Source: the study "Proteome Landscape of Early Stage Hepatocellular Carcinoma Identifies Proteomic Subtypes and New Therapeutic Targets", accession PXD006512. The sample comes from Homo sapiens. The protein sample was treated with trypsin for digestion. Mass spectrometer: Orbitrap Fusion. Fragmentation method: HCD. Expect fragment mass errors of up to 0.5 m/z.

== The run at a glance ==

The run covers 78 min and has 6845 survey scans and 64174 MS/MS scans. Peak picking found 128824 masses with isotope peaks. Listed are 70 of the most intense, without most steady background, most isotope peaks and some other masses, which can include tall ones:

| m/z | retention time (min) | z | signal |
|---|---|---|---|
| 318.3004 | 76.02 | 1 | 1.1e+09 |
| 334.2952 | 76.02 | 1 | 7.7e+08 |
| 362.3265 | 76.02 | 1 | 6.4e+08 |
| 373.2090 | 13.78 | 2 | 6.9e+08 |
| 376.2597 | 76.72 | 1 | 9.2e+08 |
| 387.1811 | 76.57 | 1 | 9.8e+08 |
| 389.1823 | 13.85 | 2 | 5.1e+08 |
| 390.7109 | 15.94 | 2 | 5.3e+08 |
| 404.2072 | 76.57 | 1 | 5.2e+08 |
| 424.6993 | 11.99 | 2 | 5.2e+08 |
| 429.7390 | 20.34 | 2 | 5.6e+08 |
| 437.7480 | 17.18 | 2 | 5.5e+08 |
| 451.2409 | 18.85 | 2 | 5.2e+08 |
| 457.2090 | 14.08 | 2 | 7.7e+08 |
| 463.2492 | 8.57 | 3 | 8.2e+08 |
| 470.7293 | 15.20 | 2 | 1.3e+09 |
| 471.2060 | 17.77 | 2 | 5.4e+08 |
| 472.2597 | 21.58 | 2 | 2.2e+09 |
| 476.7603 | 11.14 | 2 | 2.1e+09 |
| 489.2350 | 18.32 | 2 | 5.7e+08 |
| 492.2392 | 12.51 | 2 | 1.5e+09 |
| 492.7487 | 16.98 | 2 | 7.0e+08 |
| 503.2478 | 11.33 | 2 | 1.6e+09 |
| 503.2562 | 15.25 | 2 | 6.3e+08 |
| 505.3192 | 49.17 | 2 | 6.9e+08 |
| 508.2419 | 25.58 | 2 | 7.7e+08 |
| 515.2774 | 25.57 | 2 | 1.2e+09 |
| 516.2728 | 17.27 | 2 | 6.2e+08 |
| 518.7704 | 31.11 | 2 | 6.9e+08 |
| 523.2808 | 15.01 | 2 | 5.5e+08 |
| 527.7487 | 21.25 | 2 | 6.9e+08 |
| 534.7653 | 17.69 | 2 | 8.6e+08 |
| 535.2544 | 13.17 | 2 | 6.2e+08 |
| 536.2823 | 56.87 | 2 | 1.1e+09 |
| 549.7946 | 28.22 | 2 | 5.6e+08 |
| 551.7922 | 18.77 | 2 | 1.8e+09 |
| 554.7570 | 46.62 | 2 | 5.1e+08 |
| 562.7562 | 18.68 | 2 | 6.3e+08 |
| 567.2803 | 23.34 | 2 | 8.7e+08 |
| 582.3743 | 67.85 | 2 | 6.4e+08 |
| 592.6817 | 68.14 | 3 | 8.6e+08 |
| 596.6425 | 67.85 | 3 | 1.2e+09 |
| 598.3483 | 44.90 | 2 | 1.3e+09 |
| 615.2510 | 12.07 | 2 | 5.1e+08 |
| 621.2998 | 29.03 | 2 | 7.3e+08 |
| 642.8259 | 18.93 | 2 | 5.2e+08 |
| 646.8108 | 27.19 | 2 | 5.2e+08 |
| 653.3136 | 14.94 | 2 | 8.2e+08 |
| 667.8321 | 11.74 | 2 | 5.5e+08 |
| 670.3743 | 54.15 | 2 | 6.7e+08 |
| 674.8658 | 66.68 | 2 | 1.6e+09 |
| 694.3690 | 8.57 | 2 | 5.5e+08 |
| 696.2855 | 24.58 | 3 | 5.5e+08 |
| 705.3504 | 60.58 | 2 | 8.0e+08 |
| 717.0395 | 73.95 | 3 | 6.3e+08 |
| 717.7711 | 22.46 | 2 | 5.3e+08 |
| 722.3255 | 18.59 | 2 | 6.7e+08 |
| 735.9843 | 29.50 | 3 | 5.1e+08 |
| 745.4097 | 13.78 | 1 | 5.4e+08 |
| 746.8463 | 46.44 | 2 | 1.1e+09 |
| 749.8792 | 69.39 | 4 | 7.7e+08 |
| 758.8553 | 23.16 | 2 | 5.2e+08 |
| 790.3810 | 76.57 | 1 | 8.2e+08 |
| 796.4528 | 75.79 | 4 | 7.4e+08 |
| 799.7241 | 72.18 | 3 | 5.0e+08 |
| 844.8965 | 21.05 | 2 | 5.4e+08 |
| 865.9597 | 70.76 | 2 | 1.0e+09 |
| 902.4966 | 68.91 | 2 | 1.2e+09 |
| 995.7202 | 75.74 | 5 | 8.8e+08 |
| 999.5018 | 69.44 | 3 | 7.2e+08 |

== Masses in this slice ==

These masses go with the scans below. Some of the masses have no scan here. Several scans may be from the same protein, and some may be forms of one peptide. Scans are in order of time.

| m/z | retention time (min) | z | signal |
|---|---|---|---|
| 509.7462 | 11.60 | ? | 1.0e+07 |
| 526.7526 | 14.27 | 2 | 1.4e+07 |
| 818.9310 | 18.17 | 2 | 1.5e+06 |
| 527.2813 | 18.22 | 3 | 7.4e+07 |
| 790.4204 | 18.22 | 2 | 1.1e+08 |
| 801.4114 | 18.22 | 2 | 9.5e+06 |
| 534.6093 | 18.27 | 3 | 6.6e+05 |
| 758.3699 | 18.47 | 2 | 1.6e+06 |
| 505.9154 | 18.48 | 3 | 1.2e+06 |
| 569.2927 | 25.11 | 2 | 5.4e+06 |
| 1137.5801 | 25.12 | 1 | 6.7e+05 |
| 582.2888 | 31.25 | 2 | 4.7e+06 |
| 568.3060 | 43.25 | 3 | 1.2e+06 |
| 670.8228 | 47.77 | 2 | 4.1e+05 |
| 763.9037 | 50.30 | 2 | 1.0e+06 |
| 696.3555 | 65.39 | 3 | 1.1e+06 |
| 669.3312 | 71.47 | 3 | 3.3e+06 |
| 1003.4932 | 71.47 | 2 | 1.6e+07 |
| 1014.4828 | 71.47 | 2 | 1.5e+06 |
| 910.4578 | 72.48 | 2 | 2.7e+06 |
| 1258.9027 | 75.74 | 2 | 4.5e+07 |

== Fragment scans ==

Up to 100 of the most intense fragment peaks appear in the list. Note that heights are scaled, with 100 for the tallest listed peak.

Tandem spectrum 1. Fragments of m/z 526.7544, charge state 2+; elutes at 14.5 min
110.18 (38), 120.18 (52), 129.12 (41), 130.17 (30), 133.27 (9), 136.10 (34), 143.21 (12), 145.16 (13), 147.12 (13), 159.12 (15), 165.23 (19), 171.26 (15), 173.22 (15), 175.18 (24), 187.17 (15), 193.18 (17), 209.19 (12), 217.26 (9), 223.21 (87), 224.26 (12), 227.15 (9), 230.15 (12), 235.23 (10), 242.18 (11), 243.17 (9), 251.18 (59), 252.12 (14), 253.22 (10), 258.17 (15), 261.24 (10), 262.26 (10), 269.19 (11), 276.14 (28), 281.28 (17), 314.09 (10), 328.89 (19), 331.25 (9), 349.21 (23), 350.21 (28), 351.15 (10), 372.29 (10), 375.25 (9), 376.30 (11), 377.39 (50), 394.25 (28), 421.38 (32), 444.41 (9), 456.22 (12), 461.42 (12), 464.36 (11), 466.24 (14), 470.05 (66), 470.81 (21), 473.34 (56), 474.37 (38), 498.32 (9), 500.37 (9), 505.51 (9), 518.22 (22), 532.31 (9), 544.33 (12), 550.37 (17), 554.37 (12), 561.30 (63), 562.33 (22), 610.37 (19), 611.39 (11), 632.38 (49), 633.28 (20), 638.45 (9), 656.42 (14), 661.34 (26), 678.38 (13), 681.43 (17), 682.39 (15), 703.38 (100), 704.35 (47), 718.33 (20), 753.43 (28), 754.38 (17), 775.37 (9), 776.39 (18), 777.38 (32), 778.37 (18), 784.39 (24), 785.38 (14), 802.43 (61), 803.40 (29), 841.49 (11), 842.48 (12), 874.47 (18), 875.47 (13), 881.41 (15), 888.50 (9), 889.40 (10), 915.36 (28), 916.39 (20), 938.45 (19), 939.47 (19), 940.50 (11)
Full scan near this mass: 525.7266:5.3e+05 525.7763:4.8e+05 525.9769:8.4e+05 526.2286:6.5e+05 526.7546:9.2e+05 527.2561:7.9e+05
What each peak is: 136.10 Imm-Y; 175.18 y1; 223.21 a2; 251.18 b2; 281.28 y5++; 331.25 y3-H2O; 349.21 y3; 350.21 b3; 421.38 b4; 561.30 y5; 562.33 y5 13C; 632.38 y6; 633.28 y6 13C; 703.38 y7; 784.39 y8-H2O; 802.43 y8; 803.40 y8 13C
Call: SYVAAPDSSR
Est. probability: 99%
From: Beta-ureidopropionase (UPB1, Q9UBR1)

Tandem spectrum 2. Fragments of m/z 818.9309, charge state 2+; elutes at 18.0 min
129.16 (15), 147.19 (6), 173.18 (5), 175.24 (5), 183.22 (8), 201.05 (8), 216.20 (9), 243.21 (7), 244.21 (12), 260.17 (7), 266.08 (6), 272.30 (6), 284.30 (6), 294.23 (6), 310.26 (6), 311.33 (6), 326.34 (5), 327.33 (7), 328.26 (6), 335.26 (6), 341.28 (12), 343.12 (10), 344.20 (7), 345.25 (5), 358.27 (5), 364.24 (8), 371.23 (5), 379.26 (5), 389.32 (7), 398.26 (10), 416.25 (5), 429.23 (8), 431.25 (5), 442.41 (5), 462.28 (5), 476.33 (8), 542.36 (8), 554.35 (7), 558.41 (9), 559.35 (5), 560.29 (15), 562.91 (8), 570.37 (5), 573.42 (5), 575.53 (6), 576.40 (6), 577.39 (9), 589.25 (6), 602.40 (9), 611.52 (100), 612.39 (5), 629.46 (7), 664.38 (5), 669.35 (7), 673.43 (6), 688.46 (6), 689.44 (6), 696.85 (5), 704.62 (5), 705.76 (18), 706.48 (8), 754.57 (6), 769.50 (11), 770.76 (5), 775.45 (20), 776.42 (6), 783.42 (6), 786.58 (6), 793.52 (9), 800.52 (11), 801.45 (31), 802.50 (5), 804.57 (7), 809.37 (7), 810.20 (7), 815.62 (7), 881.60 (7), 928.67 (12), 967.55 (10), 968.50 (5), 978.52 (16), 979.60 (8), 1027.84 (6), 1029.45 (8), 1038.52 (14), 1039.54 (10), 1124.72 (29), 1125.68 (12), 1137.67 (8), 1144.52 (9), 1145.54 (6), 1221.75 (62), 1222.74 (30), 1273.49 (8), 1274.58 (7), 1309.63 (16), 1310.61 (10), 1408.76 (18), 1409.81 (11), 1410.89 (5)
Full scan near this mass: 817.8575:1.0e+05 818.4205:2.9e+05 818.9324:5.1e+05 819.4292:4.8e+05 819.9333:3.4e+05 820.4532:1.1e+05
What each peak is: 129.16 y1-H2O; 147.19 y1; 173.18 a2; 183.22 b2-H2O; 201.05 b2; 244.21 y2; 284.30 b3-H2O; 398.26 b4-H2O; 416.25 b4; 429.23 y3; 558.41 y4; 562.91 y9++; 602.40 y10-H2O++; 611.52 y10++; 669.35 y5-H2O; 804.57 b8-H2O; 815.62 y6; 928.67 y7; 1124.72 y9; 1125.68 y9 13C; 1221.75 y10; 1222.74 y10 13C
Call: EATNPPVIQEEK[Carbamidomethyl]PK
Est. probability: 90%
From: Protein disulfide-isomerase A3 (PDIA3, P30101)

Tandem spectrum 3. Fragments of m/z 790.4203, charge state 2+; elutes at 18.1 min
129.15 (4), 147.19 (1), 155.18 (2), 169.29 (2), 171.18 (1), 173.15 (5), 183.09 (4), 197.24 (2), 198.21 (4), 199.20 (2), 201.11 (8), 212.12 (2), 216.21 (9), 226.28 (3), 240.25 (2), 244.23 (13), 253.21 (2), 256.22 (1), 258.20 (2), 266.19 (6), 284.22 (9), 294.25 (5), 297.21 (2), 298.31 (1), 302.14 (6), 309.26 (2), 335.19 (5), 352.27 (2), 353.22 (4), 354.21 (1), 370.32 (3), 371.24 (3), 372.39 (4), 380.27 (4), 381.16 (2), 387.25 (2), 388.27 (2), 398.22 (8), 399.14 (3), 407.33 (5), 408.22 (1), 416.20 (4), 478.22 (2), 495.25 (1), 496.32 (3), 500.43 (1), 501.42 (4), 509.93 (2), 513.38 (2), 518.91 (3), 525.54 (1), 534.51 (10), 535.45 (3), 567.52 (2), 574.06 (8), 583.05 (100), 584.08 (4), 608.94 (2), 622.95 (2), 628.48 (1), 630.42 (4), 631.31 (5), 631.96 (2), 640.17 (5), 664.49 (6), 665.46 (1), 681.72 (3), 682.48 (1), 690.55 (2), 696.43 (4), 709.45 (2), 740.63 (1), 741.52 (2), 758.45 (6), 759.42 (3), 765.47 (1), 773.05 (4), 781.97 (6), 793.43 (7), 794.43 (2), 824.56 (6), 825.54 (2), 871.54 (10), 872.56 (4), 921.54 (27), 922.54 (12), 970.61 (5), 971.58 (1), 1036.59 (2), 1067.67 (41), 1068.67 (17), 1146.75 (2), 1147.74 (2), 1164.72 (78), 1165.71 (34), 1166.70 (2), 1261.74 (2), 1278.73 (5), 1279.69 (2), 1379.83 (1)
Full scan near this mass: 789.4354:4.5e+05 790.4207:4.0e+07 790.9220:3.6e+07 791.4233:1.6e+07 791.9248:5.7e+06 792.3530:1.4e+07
Against scan 2, the neutral mass is about 57.02 Da lighter. The peaks in common include scan 2's b2, b4, y1 and y2. Moved by the same mass: scan 2's y3 to 372.39, y4 to 501.42, y6 to 758.45, y7 to 871.54, y9 to 1067.67.
What each peak is: 129.15 y1-H2O; 147.19 y1; 173.15 a2; 183.09 b2-H2O; 201.11 b2; 226.28 y2-H2O; 244.23 y2; 284.22 b3-H2O; 302.14 b3; 372.39 y3; 398.22 b4-H2O; 416.20 b4; 496.32 b5-NH3; 501.42 y4; 534.51 y9++; 574.06 y10-H2O++; 583.05 y10++; 630.42 y5; 690.55 y12++; 758.45 y6; 759.42 y6 13C; 871.54 y7; 872.56 y7 13C; 970.61 y8; 971.58 y8 13C; 1067.67 y9; 1068.67 y9 13C; 1146.75 y10-H2O; 1164.72 y10; 1165.71 y10 13C; 1278.73 y11; 1279.69 y11 13C
Call: EATNPPVIQEEKPK
Est. probability: 99%
From: Protein disulfide-isomerase A3 (PDIA3, P30101)

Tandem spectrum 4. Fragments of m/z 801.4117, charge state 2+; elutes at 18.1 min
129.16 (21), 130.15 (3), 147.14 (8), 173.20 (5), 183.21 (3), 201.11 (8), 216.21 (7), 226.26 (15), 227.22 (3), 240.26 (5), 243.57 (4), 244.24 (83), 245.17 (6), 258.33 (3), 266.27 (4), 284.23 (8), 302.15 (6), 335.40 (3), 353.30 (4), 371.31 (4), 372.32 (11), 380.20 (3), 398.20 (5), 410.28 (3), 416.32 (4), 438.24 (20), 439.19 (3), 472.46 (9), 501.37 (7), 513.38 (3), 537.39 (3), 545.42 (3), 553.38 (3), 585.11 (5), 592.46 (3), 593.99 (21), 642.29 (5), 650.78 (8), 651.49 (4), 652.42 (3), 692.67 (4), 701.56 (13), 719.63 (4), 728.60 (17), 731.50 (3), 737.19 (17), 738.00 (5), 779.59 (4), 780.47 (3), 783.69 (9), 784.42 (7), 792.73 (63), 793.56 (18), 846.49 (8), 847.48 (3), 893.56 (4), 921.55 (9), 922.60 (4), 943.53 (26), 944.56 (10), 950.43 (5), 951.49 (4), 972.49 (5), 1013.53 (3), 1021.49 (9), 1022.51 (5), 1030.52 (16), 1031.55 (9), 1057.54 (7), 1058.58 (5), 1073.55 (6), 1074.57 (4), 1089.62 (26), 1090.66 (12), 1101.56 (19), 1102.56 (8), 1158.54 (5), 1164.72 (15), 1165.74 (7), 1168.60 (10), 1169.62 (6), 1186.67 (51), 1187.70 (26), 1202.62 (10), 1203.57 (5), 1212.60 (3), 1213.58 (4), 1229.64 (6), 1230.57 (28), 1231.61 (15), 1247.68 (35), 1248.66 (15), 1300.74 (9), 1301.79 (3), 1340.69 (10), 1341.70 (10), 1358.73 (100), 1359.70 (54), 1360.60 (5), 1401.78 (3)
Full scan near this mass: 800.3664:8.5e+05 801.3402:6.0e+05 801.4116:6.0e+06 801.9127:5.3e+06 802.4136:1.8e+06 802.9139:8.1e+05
Relative to scan 3, this peptide measures about 21.98 Da heavier. Recurring here: that scan's b2, b3, b4, y1, y2, y3 and y4. Moved by the same mass, divided by the ion's charge: that scan's y6 to 780.47, y7 to 893.56, y9 to 1089.62, y9++ to 545.42, y10 to 1186.67.
What each peak is: 129.16 y1-H2O; 147.14 y1; 173.20 a2; 183.21 b2-H2O; 201.11 b2; 226.26 y2-H2O; 244.24 y2; 284.23 b3-H2O; 302.15 b3; 372.32 y3; 398.20 b4-H2O; 416.32 b4; 438.24 y7-H2O++; 501.37 y4; 513.38 b5; 545.42 y9++; 592.46 b6-H2O; 593.99 y10++; 701.56 y12++; 737.19 y13++; 780.47 y6; 792.73 prec-H2O++; 893.56 y7; 950.43 b9; 1073.55 a10; 1089.62 y9; 1090.66 y9 13C; 1101.56 b10; 1102.56 b10 13C; 1168.60 y10-H2O; 1186.67 y10; 1187.70 y10 13C; 1202.62 a11; 1212.60 b11-H2O; 1213.58 b11-NH3; 1230.57 b11; 1231.61 b11 13C; 1300.74 y11; 1301.79 y11 13C; 1340.69 b12-H2O; 1358.73 b12; 1359.70 b12 13C; 1401.78 y12
Call: EATNPPVIQEEKPK with a sodium ion in place of a proton (+21.982 Da) (unlocalised)
Est. probability: 90%
From: Protein disulfide-isomerase A3 (PDIA3, P30101)

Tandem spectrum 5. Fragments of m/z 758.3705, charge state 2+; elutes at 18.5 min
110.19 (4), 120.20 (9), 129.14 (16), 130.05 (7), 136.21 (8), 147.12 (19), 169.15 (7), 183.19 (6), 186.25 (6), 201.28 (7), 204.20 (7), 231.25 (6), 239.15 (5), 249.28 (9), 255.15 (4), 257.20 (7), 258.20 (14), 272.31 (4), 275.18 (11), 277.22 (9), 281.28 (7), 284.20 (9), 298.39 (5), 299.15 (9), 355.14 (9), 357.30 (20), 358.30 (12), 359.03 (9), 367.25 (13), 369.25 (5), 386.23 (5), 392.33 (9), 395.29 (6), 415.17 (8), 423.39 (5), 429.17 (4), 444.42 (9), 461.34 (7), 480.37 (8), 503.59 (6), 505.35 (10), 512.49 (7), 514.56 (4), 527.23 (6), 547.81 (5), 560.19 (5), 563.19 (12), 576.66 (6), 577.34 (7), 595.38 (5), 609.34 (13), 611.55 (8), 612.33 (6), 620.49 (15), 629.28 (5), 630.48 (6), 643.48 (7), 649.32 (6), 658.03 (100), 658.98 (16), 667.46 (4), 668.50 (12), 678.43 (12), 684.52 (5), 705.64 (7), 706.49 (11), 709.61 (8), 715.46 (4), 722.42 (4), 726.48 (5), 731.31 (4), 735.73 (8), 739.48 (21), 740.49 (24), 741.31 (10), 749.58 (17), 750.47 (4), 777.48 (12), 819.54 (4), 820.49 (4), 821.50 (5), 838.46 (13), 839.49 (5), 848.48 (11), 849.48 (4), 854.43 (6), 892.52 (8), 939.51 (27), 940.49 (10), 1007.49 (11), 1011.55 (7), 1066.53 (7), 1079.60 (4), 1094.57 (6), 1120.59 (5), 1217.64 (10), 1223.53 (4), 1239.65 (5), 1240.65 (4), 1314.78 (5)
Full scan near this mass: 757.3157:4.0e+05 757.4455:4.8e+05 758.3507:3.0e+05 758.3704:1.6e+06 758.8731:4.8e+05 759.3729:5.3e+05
What each peak is: 129.14 y1-H2O; 136.21 Imm-Y; 147.12 y1; 249.28 a2; 257.20 y2-H2O; 258.20 y2-NH3; 275.18 y2; 277.22 b2; 386.23 y3-H2O; 392.33 b3; 505.35 y4; 577.34 b4; 611.55 y10-H2O++; 620.49 y10++; 668.50 y5; 678.43 b5; 722.42 y6-NH3; 739.48 y6; 749.58 prec-H2O++; 777.48 b6; 821.50 y7-NH3; 838.46 y7; 839.49 y7 13C; 848.48 b7; 849.48 b7 13C; 939.51 y8; 940.49 y8 13C; 1011.55 b8; 1094.57 b9-H2O; 1223.53 b10-H2O; 1239.65 y10; 1240.65 y10 13C
Call: FEDK[Carbamidomethyl]TVAYTEQK
Est. probability: 90%
From: Protein disulfide-isomerase A3 (PDIA3, P30101)

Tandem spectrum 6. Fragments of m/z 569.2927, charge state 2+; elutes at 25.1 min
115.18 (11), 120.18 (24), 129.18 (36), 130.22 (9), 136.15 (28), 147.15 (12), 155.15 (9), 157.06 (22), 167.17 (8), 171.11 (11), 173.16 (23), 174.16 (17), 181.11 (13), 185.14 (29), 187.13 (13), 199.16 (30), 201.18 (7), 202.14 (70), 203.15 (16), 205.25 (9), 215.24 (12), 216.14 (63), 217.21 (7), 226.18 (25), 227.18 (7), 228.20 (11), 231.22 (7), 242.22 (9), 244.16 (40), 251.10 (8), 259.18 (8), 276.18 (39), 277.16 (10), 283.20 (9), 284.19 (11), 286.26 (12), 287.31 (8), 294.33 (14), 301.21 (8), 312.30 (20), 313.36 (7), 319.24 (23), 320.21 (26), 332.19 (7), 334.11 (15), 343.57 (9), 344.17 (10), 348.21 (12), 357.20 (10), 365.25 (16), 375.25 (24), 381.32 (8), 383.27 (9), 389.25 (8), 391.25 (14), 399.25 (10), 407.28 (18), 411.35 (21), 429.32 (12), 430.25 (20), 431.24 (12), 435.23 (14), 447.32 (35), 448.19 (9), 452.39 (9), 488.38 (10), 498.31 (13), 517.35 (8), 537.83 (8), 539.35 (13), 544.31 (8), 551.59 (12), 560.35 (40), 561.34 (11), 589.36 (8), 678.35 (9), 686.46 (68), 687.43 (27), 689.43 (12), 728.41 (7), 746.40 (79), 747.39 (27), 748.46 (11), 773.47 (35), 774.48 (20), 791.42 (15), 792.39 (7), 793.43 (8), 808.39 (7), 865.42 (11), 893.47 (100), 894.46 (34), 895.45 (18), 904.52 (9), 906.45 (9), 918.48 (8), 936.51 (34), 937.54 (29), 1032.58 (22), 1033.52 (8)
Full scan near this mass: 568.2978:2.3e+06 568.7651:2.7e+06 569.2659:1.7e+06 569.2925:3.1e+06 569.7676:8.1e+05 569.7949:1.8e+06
What each peak is: 136.15 Imm-Y; 185.14 b2-NH3; 202.14 b2; 259.18 y2-NH3; 276.18 y2; 348.21 b3-NH3; 357.20 y3-H2O; 365.25 b3; 375.25 y3; 435.23 b4-NH3; 488.38 y4; 560.35 prec-H2O++; 589.36 y5; 686.46 y6; 687.43 y6 13C; 746.40 b7-NH3; 747.39 b7-NH3 13C; 773.47 y7; 774.48 y7 13C; 918.48 y8-H2O; 936.51 y8; 1032.58 y9-H2O
Call: SNYSPTIVKE
Est. probability: 99%
From: Beta-ureidopropionase (UPB1, Q9UBR1)

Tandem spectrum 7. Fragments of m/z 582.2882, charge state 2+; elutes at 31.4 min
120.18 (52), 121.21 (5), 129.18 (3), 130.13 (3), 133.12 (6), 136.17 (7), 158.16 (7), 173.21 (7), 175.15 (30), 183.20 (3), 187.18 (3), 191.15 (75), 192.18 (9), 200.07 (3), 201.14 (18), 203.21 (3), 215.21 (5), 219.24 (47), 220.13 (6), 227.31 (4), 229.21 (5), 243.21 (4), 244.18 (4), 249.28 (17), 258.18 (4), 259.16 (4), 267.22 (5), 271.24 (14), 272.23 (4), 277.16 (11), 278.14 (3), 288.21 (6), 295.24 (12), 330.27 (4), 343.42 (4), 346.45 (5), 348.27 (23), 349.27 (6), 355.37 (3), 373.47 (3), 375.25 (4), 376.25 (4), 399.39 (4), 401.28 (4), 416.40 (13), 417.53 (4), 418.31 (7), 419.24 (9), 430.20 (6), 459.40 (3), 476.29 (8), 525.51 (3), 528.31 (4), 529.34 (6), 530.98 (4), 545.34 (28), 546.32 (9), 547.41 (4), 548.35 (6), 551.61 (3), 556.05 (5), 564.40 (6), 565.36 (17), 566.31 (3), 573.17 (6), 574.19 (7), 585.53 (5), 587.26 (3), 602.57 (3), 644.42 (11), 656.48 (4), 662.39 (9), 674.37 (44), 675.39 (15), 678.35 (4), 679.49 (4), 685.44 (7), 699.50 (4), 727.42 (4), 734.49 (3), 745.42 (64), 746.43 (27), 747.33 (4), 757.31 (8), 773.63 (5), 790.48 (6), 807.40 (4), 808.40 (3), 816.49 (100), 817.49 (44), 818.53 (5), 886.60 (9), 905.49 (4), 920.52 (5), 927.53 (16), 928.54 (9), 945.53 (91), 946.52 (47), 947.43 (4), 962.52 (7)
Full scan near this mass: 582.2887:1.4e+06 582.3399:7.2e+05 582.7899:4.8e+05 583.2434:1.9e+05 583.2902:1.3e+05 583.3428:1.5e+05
What each peak is: 120.18 Imm-F; 158.16 y1-NH3; 175.15 y1; 191.15 a2; 201.14 b2-H2O; 219.24 b2; 271.24 y2-NH3; 288.21 y2; 330.27 b3-H2O; 348.27 b3; 401.28 b4-H2O; 416.40 y3; 417.53 y3 13C; 419.24 b4; 528.31 y4-NH3; 545.34 y4; 546.32 y4 13C; 656.48 y5-H2O; 674.37 y5; 675.39 y5 13C; 727.42 y6-H2O; 745.42 y6; 746.43 y6 13C; 816.49 y7; 817.49 y7 13C; 927.53 y8-H2O; 945.53 y8; 946.52 y8 13C
Call: AFEAAEEQLR
Est. probability: 99%
From: Beta-ureidopropionase (UPB1, Q9UBR1)

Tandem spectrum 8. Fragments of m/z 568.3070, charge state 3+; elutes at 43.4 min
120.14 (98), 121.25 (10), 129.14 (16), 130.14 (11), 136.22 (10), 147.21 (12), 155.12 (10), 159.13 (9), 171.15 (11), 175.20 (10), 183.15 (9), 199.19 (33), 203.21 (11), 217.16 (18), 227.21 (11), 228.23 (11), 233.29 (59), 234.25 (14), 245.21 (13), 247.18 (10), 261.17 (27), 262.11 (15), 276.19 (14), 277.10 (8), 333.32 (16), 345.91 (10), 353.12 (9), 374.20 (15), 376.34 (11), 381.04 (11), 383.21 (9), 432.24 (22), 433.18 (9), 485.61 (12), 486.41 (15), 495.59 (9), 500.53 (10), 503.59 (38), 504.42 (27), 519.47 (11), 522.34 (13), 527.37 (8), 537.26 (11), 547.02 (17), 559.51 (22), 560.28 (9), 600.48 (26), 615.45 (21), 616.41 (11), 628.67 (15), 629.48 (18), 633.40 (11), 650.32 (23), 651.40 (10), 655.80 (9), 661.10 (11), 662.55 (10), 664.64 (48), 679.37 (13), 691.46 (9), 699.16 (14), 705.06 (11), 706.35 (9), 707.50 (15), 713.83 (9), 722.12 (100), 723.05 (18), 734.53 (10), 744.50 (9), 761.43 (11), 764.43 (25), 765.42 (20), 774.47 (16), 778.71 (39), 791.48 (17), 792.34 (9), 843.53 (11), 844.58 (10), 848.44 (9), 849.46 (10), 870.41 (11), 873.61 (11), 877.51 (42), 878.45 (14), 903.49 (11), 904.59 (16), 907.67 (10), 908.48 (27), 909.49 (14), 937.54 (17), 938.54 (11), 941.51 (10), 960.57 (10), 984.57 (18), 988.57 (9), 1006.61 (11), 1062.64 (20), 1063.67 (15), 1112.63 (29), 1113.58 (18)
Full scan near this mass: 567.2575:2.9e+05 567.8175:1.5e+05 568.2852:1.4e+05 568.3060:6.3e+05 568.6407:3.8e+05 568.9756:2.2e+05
What each peak is: 120.14 Imm-F; 175.20 y1; 233.29 a2; 261.17 b2; 333.32 y3; 432.24 y4; 527.37 b9++; 600.48 y10++; 633.40 y6-NH3; 650.32 y6; 651.40 y6 13C; 664.64 y12++; 722.12 y13++; 764.43 y7; 778.71 y14++; 877.51 y8; 878.45 y8 13C; 1062.64 y9; 1063.67 y9 13C
Call: FLDAGHK[Carbamidomethyl]LNFAVASR
Est. probability: 65%
Other contenders: FLDAGH[Carbamidomethyl]KLNFAVASR - 5%; none of these - 30%
From: Protein disulfide-isomerase A3 (PDIA3, P30101), if the peptide is right

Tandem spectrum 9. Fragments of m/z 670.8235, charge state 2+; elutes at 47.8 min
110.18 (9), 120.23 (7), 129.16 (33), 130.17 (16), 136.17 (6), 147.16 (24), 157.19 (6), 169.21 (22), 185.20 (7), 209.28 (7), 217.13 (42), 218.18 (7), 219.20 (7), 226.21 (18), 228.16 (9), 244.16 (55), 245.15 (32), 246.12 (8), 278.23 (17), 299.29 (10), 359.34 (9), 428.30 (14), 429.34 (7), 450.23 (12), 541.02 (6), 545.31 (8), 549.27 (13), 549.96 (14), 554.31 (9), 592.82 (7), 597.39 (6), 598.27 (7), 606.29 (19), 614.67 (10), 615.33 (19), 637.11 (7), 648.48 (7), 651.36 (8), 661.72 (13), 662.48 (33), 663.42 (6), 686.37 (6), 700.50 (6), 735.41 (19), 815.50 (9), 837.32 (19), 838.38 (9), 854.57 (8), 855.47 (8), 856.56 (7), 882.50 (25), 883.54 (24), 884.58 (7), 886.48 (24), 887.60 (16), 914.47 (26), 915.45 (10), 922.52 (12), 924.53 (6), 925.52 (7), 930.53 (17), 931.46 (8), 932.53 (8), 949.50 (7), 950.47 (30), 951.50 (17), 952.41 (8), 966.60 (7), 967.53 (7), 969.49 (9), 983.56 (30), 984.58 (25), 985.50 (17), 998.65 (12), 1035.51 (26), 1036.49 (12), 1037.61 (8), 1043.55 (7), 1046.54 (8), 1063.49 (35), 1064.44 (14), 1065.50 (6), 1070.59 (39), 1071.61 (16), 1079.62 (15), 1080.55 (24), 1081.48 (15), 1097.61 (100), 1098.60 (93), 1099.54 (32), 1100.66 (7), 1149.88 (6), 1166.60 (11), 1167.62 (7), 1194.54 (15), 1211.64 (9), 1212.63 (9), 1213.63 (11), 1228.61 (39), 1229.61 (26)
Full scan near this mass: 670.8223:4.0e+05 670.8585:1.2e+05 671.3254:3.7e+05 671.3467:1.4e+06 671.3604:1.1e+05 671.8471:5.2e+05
What each peak is: none
Call: unidentified

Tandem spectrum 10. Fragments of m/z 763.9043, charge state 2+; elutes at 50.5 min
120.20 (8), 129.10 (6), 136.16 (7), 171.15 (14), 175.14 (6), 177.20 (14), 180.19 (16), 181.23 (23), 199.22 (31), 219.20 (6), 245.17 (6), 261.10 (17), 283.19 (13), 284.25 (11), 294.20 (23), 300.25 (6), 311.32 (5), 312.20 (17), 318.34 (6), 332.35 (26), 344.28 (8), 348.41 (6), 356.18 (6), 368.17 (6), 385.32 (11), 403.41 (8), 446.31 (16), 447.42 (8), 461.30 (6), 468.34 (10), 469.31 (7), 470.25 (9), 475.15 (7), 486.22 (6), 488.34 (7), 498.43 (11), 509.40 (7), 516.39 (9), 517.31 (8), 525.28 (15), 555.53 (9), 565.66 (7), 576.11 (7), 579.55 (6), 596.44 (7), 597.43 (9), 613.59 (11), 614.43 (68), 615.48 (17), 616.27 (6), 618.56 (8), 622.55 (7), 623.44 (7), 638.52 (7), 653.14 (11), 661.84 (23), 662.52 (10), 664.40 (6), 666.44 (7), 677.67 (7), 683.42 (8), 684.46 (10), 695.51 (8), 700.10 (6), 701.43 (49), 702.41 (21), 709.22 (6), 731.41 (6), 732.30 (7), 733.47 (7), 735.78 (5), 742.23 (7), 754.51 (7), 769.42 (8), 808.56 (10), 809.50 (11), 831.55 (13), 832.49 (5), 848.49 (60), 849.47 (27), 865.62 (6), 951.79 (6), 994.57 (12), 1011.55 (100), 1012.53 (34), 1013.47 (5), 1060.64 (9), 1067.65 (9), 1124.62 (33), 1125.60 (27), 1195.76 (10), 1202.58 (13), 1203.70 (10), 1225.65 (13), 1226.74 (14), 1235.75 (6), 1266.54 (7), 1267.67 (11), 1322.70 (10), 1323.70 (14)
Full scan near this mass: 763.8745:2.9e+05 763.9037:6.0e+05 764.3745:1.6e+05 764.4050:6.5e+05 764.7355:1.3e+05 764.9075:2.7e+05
What each peak is: none
Call: no confident match

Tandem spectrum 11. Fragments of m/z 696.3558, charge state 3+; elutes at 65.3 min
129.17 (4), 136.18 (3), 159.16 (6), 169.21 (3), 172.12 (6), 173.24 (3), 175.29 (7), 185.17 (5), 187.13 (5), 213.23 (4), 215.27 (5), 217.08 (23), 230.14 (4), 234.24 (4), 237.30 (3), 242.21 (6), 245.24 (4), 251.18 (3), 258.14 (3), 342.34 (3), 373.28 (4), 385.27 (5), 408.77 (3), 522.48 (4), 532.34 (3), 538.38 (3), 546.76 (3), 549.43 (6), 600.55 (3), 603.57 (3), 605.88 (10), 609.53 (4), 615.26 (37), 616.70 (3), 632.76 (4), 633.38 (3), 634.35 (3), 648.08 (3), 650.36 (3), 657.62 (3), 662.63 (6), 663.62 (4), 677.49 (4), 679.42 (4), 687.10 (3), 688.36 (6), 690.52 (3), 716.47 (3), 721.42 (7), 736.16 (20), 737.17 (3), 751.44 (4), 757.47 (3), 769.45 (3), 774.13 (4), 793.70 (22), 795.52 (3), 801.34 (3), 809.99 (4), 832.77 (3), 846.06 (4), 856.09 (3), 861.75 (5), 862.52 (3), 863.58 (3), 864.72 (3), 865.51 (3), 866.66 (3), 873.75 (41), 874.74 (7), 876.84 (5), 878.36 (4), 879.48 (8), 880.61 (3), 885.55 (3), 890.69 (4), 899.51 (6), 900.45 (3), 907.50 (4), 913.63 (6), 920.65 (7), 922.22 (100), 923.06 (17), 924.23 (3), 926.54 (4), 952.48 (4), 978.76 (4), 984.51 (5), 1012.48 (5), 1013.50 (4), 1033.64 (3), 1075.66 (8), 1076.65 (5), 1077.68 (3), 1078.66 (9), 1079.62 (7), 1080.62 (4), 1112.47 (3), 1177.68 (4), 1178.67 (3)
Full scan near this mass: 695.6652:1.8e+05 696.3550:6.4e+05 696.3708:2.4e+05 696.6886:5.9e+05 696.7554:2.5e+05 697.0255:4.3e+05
What each peak is: none
Call: none found

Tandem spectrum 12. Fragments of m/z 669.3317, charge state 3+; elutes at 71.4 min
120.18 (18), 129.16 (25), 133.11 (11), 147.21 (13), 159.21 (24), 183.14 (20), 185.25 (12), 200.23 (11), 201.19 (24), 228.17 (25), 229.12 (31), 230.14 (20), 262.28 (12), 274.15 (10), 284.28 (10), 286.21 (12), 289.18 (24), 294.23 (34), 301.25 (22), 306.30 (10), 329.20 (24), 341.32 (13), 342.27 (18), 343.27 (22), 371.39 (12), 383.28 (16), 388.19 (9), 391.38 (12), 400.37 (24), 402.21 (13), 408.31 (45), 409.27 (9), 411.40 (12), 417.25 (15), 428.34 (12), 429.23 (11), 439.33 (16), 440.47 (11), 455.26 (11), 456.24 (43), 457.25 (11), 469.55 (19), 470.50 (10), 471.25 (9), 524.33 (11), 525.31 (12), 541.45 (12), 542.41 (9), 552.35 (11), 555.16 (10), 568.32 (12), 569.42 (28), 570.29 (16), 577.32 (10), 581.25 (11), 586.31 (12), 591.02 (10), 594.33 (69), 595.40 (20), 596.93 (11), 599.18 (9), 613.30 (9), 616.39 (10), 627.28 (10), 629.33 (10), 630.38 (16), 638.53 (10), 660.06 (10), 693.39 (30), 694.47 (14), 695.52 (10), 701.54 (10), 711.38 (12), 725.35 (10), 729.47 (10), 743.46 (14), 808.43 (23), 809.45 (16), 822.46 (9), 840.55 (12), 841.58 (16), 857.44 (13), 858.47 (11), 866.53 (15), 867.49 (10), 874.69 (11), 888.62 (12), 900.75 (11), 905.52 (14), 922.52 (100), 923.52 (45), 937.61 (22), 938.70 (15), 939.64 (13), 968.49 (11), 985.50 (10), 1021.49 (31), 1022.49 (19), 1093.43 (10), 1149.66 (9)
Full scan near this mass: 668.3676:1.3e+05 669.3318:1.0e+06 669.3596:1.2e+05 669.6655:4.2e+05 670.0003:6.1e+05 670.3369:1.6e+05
What each peak is: 120.18 Imm-F; 129.16 y1-H2O; 147.21 y1; 159.21 Imm-W; 201.19 a2; 229.12 b2; 294.23 y2; 342.27 b3; 408.31 y3; 409.27 y3 13C; 456.24 b4; 457.25 b4 13C; 552.35 b5-NH3; 569.42 b5; 577.32 y4-NH3; 594.33 y4; 595.40 y4 13C; 693.39 y5; 694.47 y5 13C; 711.38 b6-H2O; 729.47 b6; 808.43 y6; 857.44 b7; 922.52 y7; 923.52 y7 13C; 985.50 b8; 1021.49 y8; 1022.49 y8 13C; 1149.66 y9
Call: LDLNLC[Carbamidomethyl]QQVNDVWNFK
Est. probability: 99%
From: Beta-ureidopropionase (UPB1, Q9UBR1)

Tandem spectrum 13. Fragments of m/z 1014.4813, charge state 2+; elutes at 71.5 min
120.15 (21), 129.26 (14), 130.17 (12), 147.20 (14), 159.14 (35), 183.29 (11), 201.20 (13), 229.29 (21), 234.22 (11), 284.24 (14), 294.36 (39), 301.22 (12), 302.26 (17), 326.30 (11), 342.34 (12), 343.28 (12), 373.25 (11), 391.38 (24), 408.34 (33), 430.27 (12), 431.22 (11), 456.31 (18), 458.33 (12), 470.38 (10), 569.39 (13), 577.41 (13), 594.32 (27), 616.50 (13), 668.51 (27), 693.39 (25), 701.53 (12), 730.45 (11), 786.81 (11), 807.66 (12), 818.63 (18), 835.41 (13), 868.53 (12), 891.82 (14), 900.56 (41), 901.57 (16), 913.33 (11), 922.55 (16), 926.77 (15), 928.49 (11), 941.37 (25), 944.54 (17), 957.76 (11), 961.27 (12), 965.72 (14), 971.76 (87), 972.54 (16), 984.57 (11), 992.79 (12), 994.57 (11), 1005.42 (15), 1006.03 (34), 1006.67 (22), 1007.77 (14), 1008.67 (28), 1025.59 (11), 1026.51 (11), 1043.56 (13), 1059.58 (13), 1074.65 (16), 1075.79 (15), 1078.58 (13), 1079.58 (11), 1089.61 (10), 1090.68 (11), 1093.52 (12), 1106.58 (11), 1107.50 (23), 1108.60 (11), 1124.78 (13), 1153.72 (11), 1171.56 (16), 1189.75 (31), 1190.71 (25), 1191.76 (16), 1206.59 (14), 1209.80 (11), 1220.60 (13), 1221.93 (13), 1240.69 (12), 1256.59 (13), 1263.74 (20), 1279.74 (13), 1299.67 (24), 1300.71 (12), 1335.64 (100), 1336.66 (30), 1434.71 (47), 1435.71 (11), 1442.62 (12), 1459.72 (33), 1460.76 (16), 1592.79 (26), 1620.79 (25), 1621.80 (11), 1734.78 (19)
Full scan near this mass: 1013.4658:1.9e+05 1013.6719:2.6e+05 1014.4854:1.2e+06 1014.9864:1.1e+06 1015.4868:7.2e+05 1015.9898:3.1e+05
What each peak is: none
Call: unknown

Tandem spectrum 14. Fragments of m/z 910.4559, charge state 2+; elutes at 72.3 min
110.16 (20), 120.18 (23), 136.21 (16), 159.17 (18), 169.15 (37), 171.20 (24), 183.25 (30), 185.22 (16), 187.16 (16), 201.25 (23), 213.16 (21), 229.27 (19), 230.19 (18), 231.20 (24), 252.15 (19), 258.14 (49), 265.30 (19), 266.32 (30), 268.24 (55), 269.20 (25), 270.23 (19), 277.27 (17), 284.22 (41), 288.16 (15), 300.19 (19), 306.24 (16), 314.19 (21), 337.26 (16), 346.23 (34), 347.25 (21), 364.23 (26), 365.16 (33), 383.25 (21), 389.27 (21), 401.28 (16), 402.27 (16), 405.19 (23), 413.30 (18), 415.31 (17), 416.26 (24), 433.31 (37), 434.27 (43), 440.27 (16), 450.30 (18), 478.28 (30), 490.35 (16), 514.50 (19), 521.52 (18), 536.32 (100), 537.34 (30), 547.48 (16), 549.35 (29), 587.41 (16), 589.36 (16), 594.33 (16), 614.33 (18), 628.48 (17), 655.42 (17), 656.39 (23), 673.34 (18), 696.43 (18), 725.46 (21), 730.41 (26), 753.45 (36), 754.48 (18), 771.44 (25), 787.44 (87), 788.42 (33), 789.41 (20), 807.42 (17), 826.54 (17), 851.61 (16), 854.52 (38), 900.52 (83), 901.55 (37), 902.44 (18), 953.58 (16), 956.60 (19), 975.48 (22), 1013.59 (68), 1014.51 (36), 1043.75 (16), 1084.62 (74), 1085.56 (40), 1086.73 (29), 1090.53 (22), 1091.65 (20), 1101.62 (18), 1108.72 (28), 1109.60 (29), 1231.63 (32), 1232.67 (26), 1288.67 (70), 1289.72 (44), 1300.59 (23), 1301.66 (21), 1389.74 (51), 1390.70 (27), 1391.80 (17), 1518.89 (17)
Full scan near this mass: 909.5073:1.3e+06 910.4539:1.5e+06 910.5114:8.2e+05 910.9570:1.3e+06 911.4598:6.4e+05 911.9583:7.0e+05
What each peak is: none
Call: none found

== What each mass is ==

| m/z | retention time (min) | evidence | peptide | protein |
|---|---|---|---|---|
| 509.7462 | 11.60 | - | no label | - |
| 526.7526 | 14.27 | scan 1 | SYVAAPDSSR | UPB1 |
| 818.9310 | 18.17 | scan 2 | EATNPPVIQEEK[Carbamidomethyl]PK | PDIA3 |
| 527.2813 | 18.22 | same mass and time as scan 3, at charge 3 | EATNPPVIQEEKPK | PDIA3 |
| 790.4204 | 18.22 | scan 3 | EATNPPVIQEEKPK | PDIA3 |
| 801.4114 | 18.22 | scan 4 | EATNPPVIQEEKPK with a sodium ion in place of a proton (+21.982 Da); the site is not settled | PDIA3 |
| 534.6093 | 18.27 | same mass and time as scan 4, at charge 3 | EATNPPVIQEEKPK and a sodium ion in place of a proton (+21.982 Da), position not fixed by the fragments | PDIA3 |
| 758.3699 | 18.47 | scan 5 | FEDK[Carbamidomethyl]TVAYTEQK | PDIA3 |
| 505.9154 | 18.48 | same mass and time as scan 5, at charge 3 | FEDK[Carbamidomethyl]TVAYTEQK | PDIA3 |
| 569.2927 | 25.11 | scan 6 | SNYSPTIVKE | UPB1 |
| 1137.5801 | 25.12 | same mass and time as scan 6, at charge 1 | SNYSPTIVKE | UPB1 |
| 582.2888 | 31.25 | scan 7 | AFEAAEEQLR | UPB1 |
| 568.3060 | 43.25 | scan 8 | FLDAGHK[Carbamidomethyl]LNFAVASR (uncertain) | PDIA3, if the peptide is right |
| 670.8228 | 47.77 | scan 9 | no label | - |
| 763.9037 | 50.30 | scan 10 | no label | - |
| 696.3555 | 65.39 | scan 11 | no label | - |
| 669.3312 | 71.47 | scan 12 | LDLNLC[Carbamidomethyl]QQVNDVWNFK | UPB1 |
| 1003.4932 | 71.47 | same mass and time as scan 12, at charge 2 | LDLNLC[Carbamidomethyl]QQVNDVWNFK | UPB1 |
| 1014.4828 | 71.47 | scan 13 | no label | - |
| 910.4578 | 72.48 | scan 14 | no label | - |
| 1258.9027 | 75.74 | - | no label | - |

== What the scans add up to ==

- Scans 1, 6, 7 and 12: 4 peptides of Beta-ureidopropionase (UPB1, Q9UBR1). These scans cover residues 58-67, 317-326, 342-357 and 375-384 of its 384 residues.
- Scans 2, 3, 4 and 5: 2 peptides of Protein disulfide-isomerase A3 (PDIA3, P30101). These scans cover residues 215-226 and 483-496 of its 505 residues. Scan 8 may belong here too.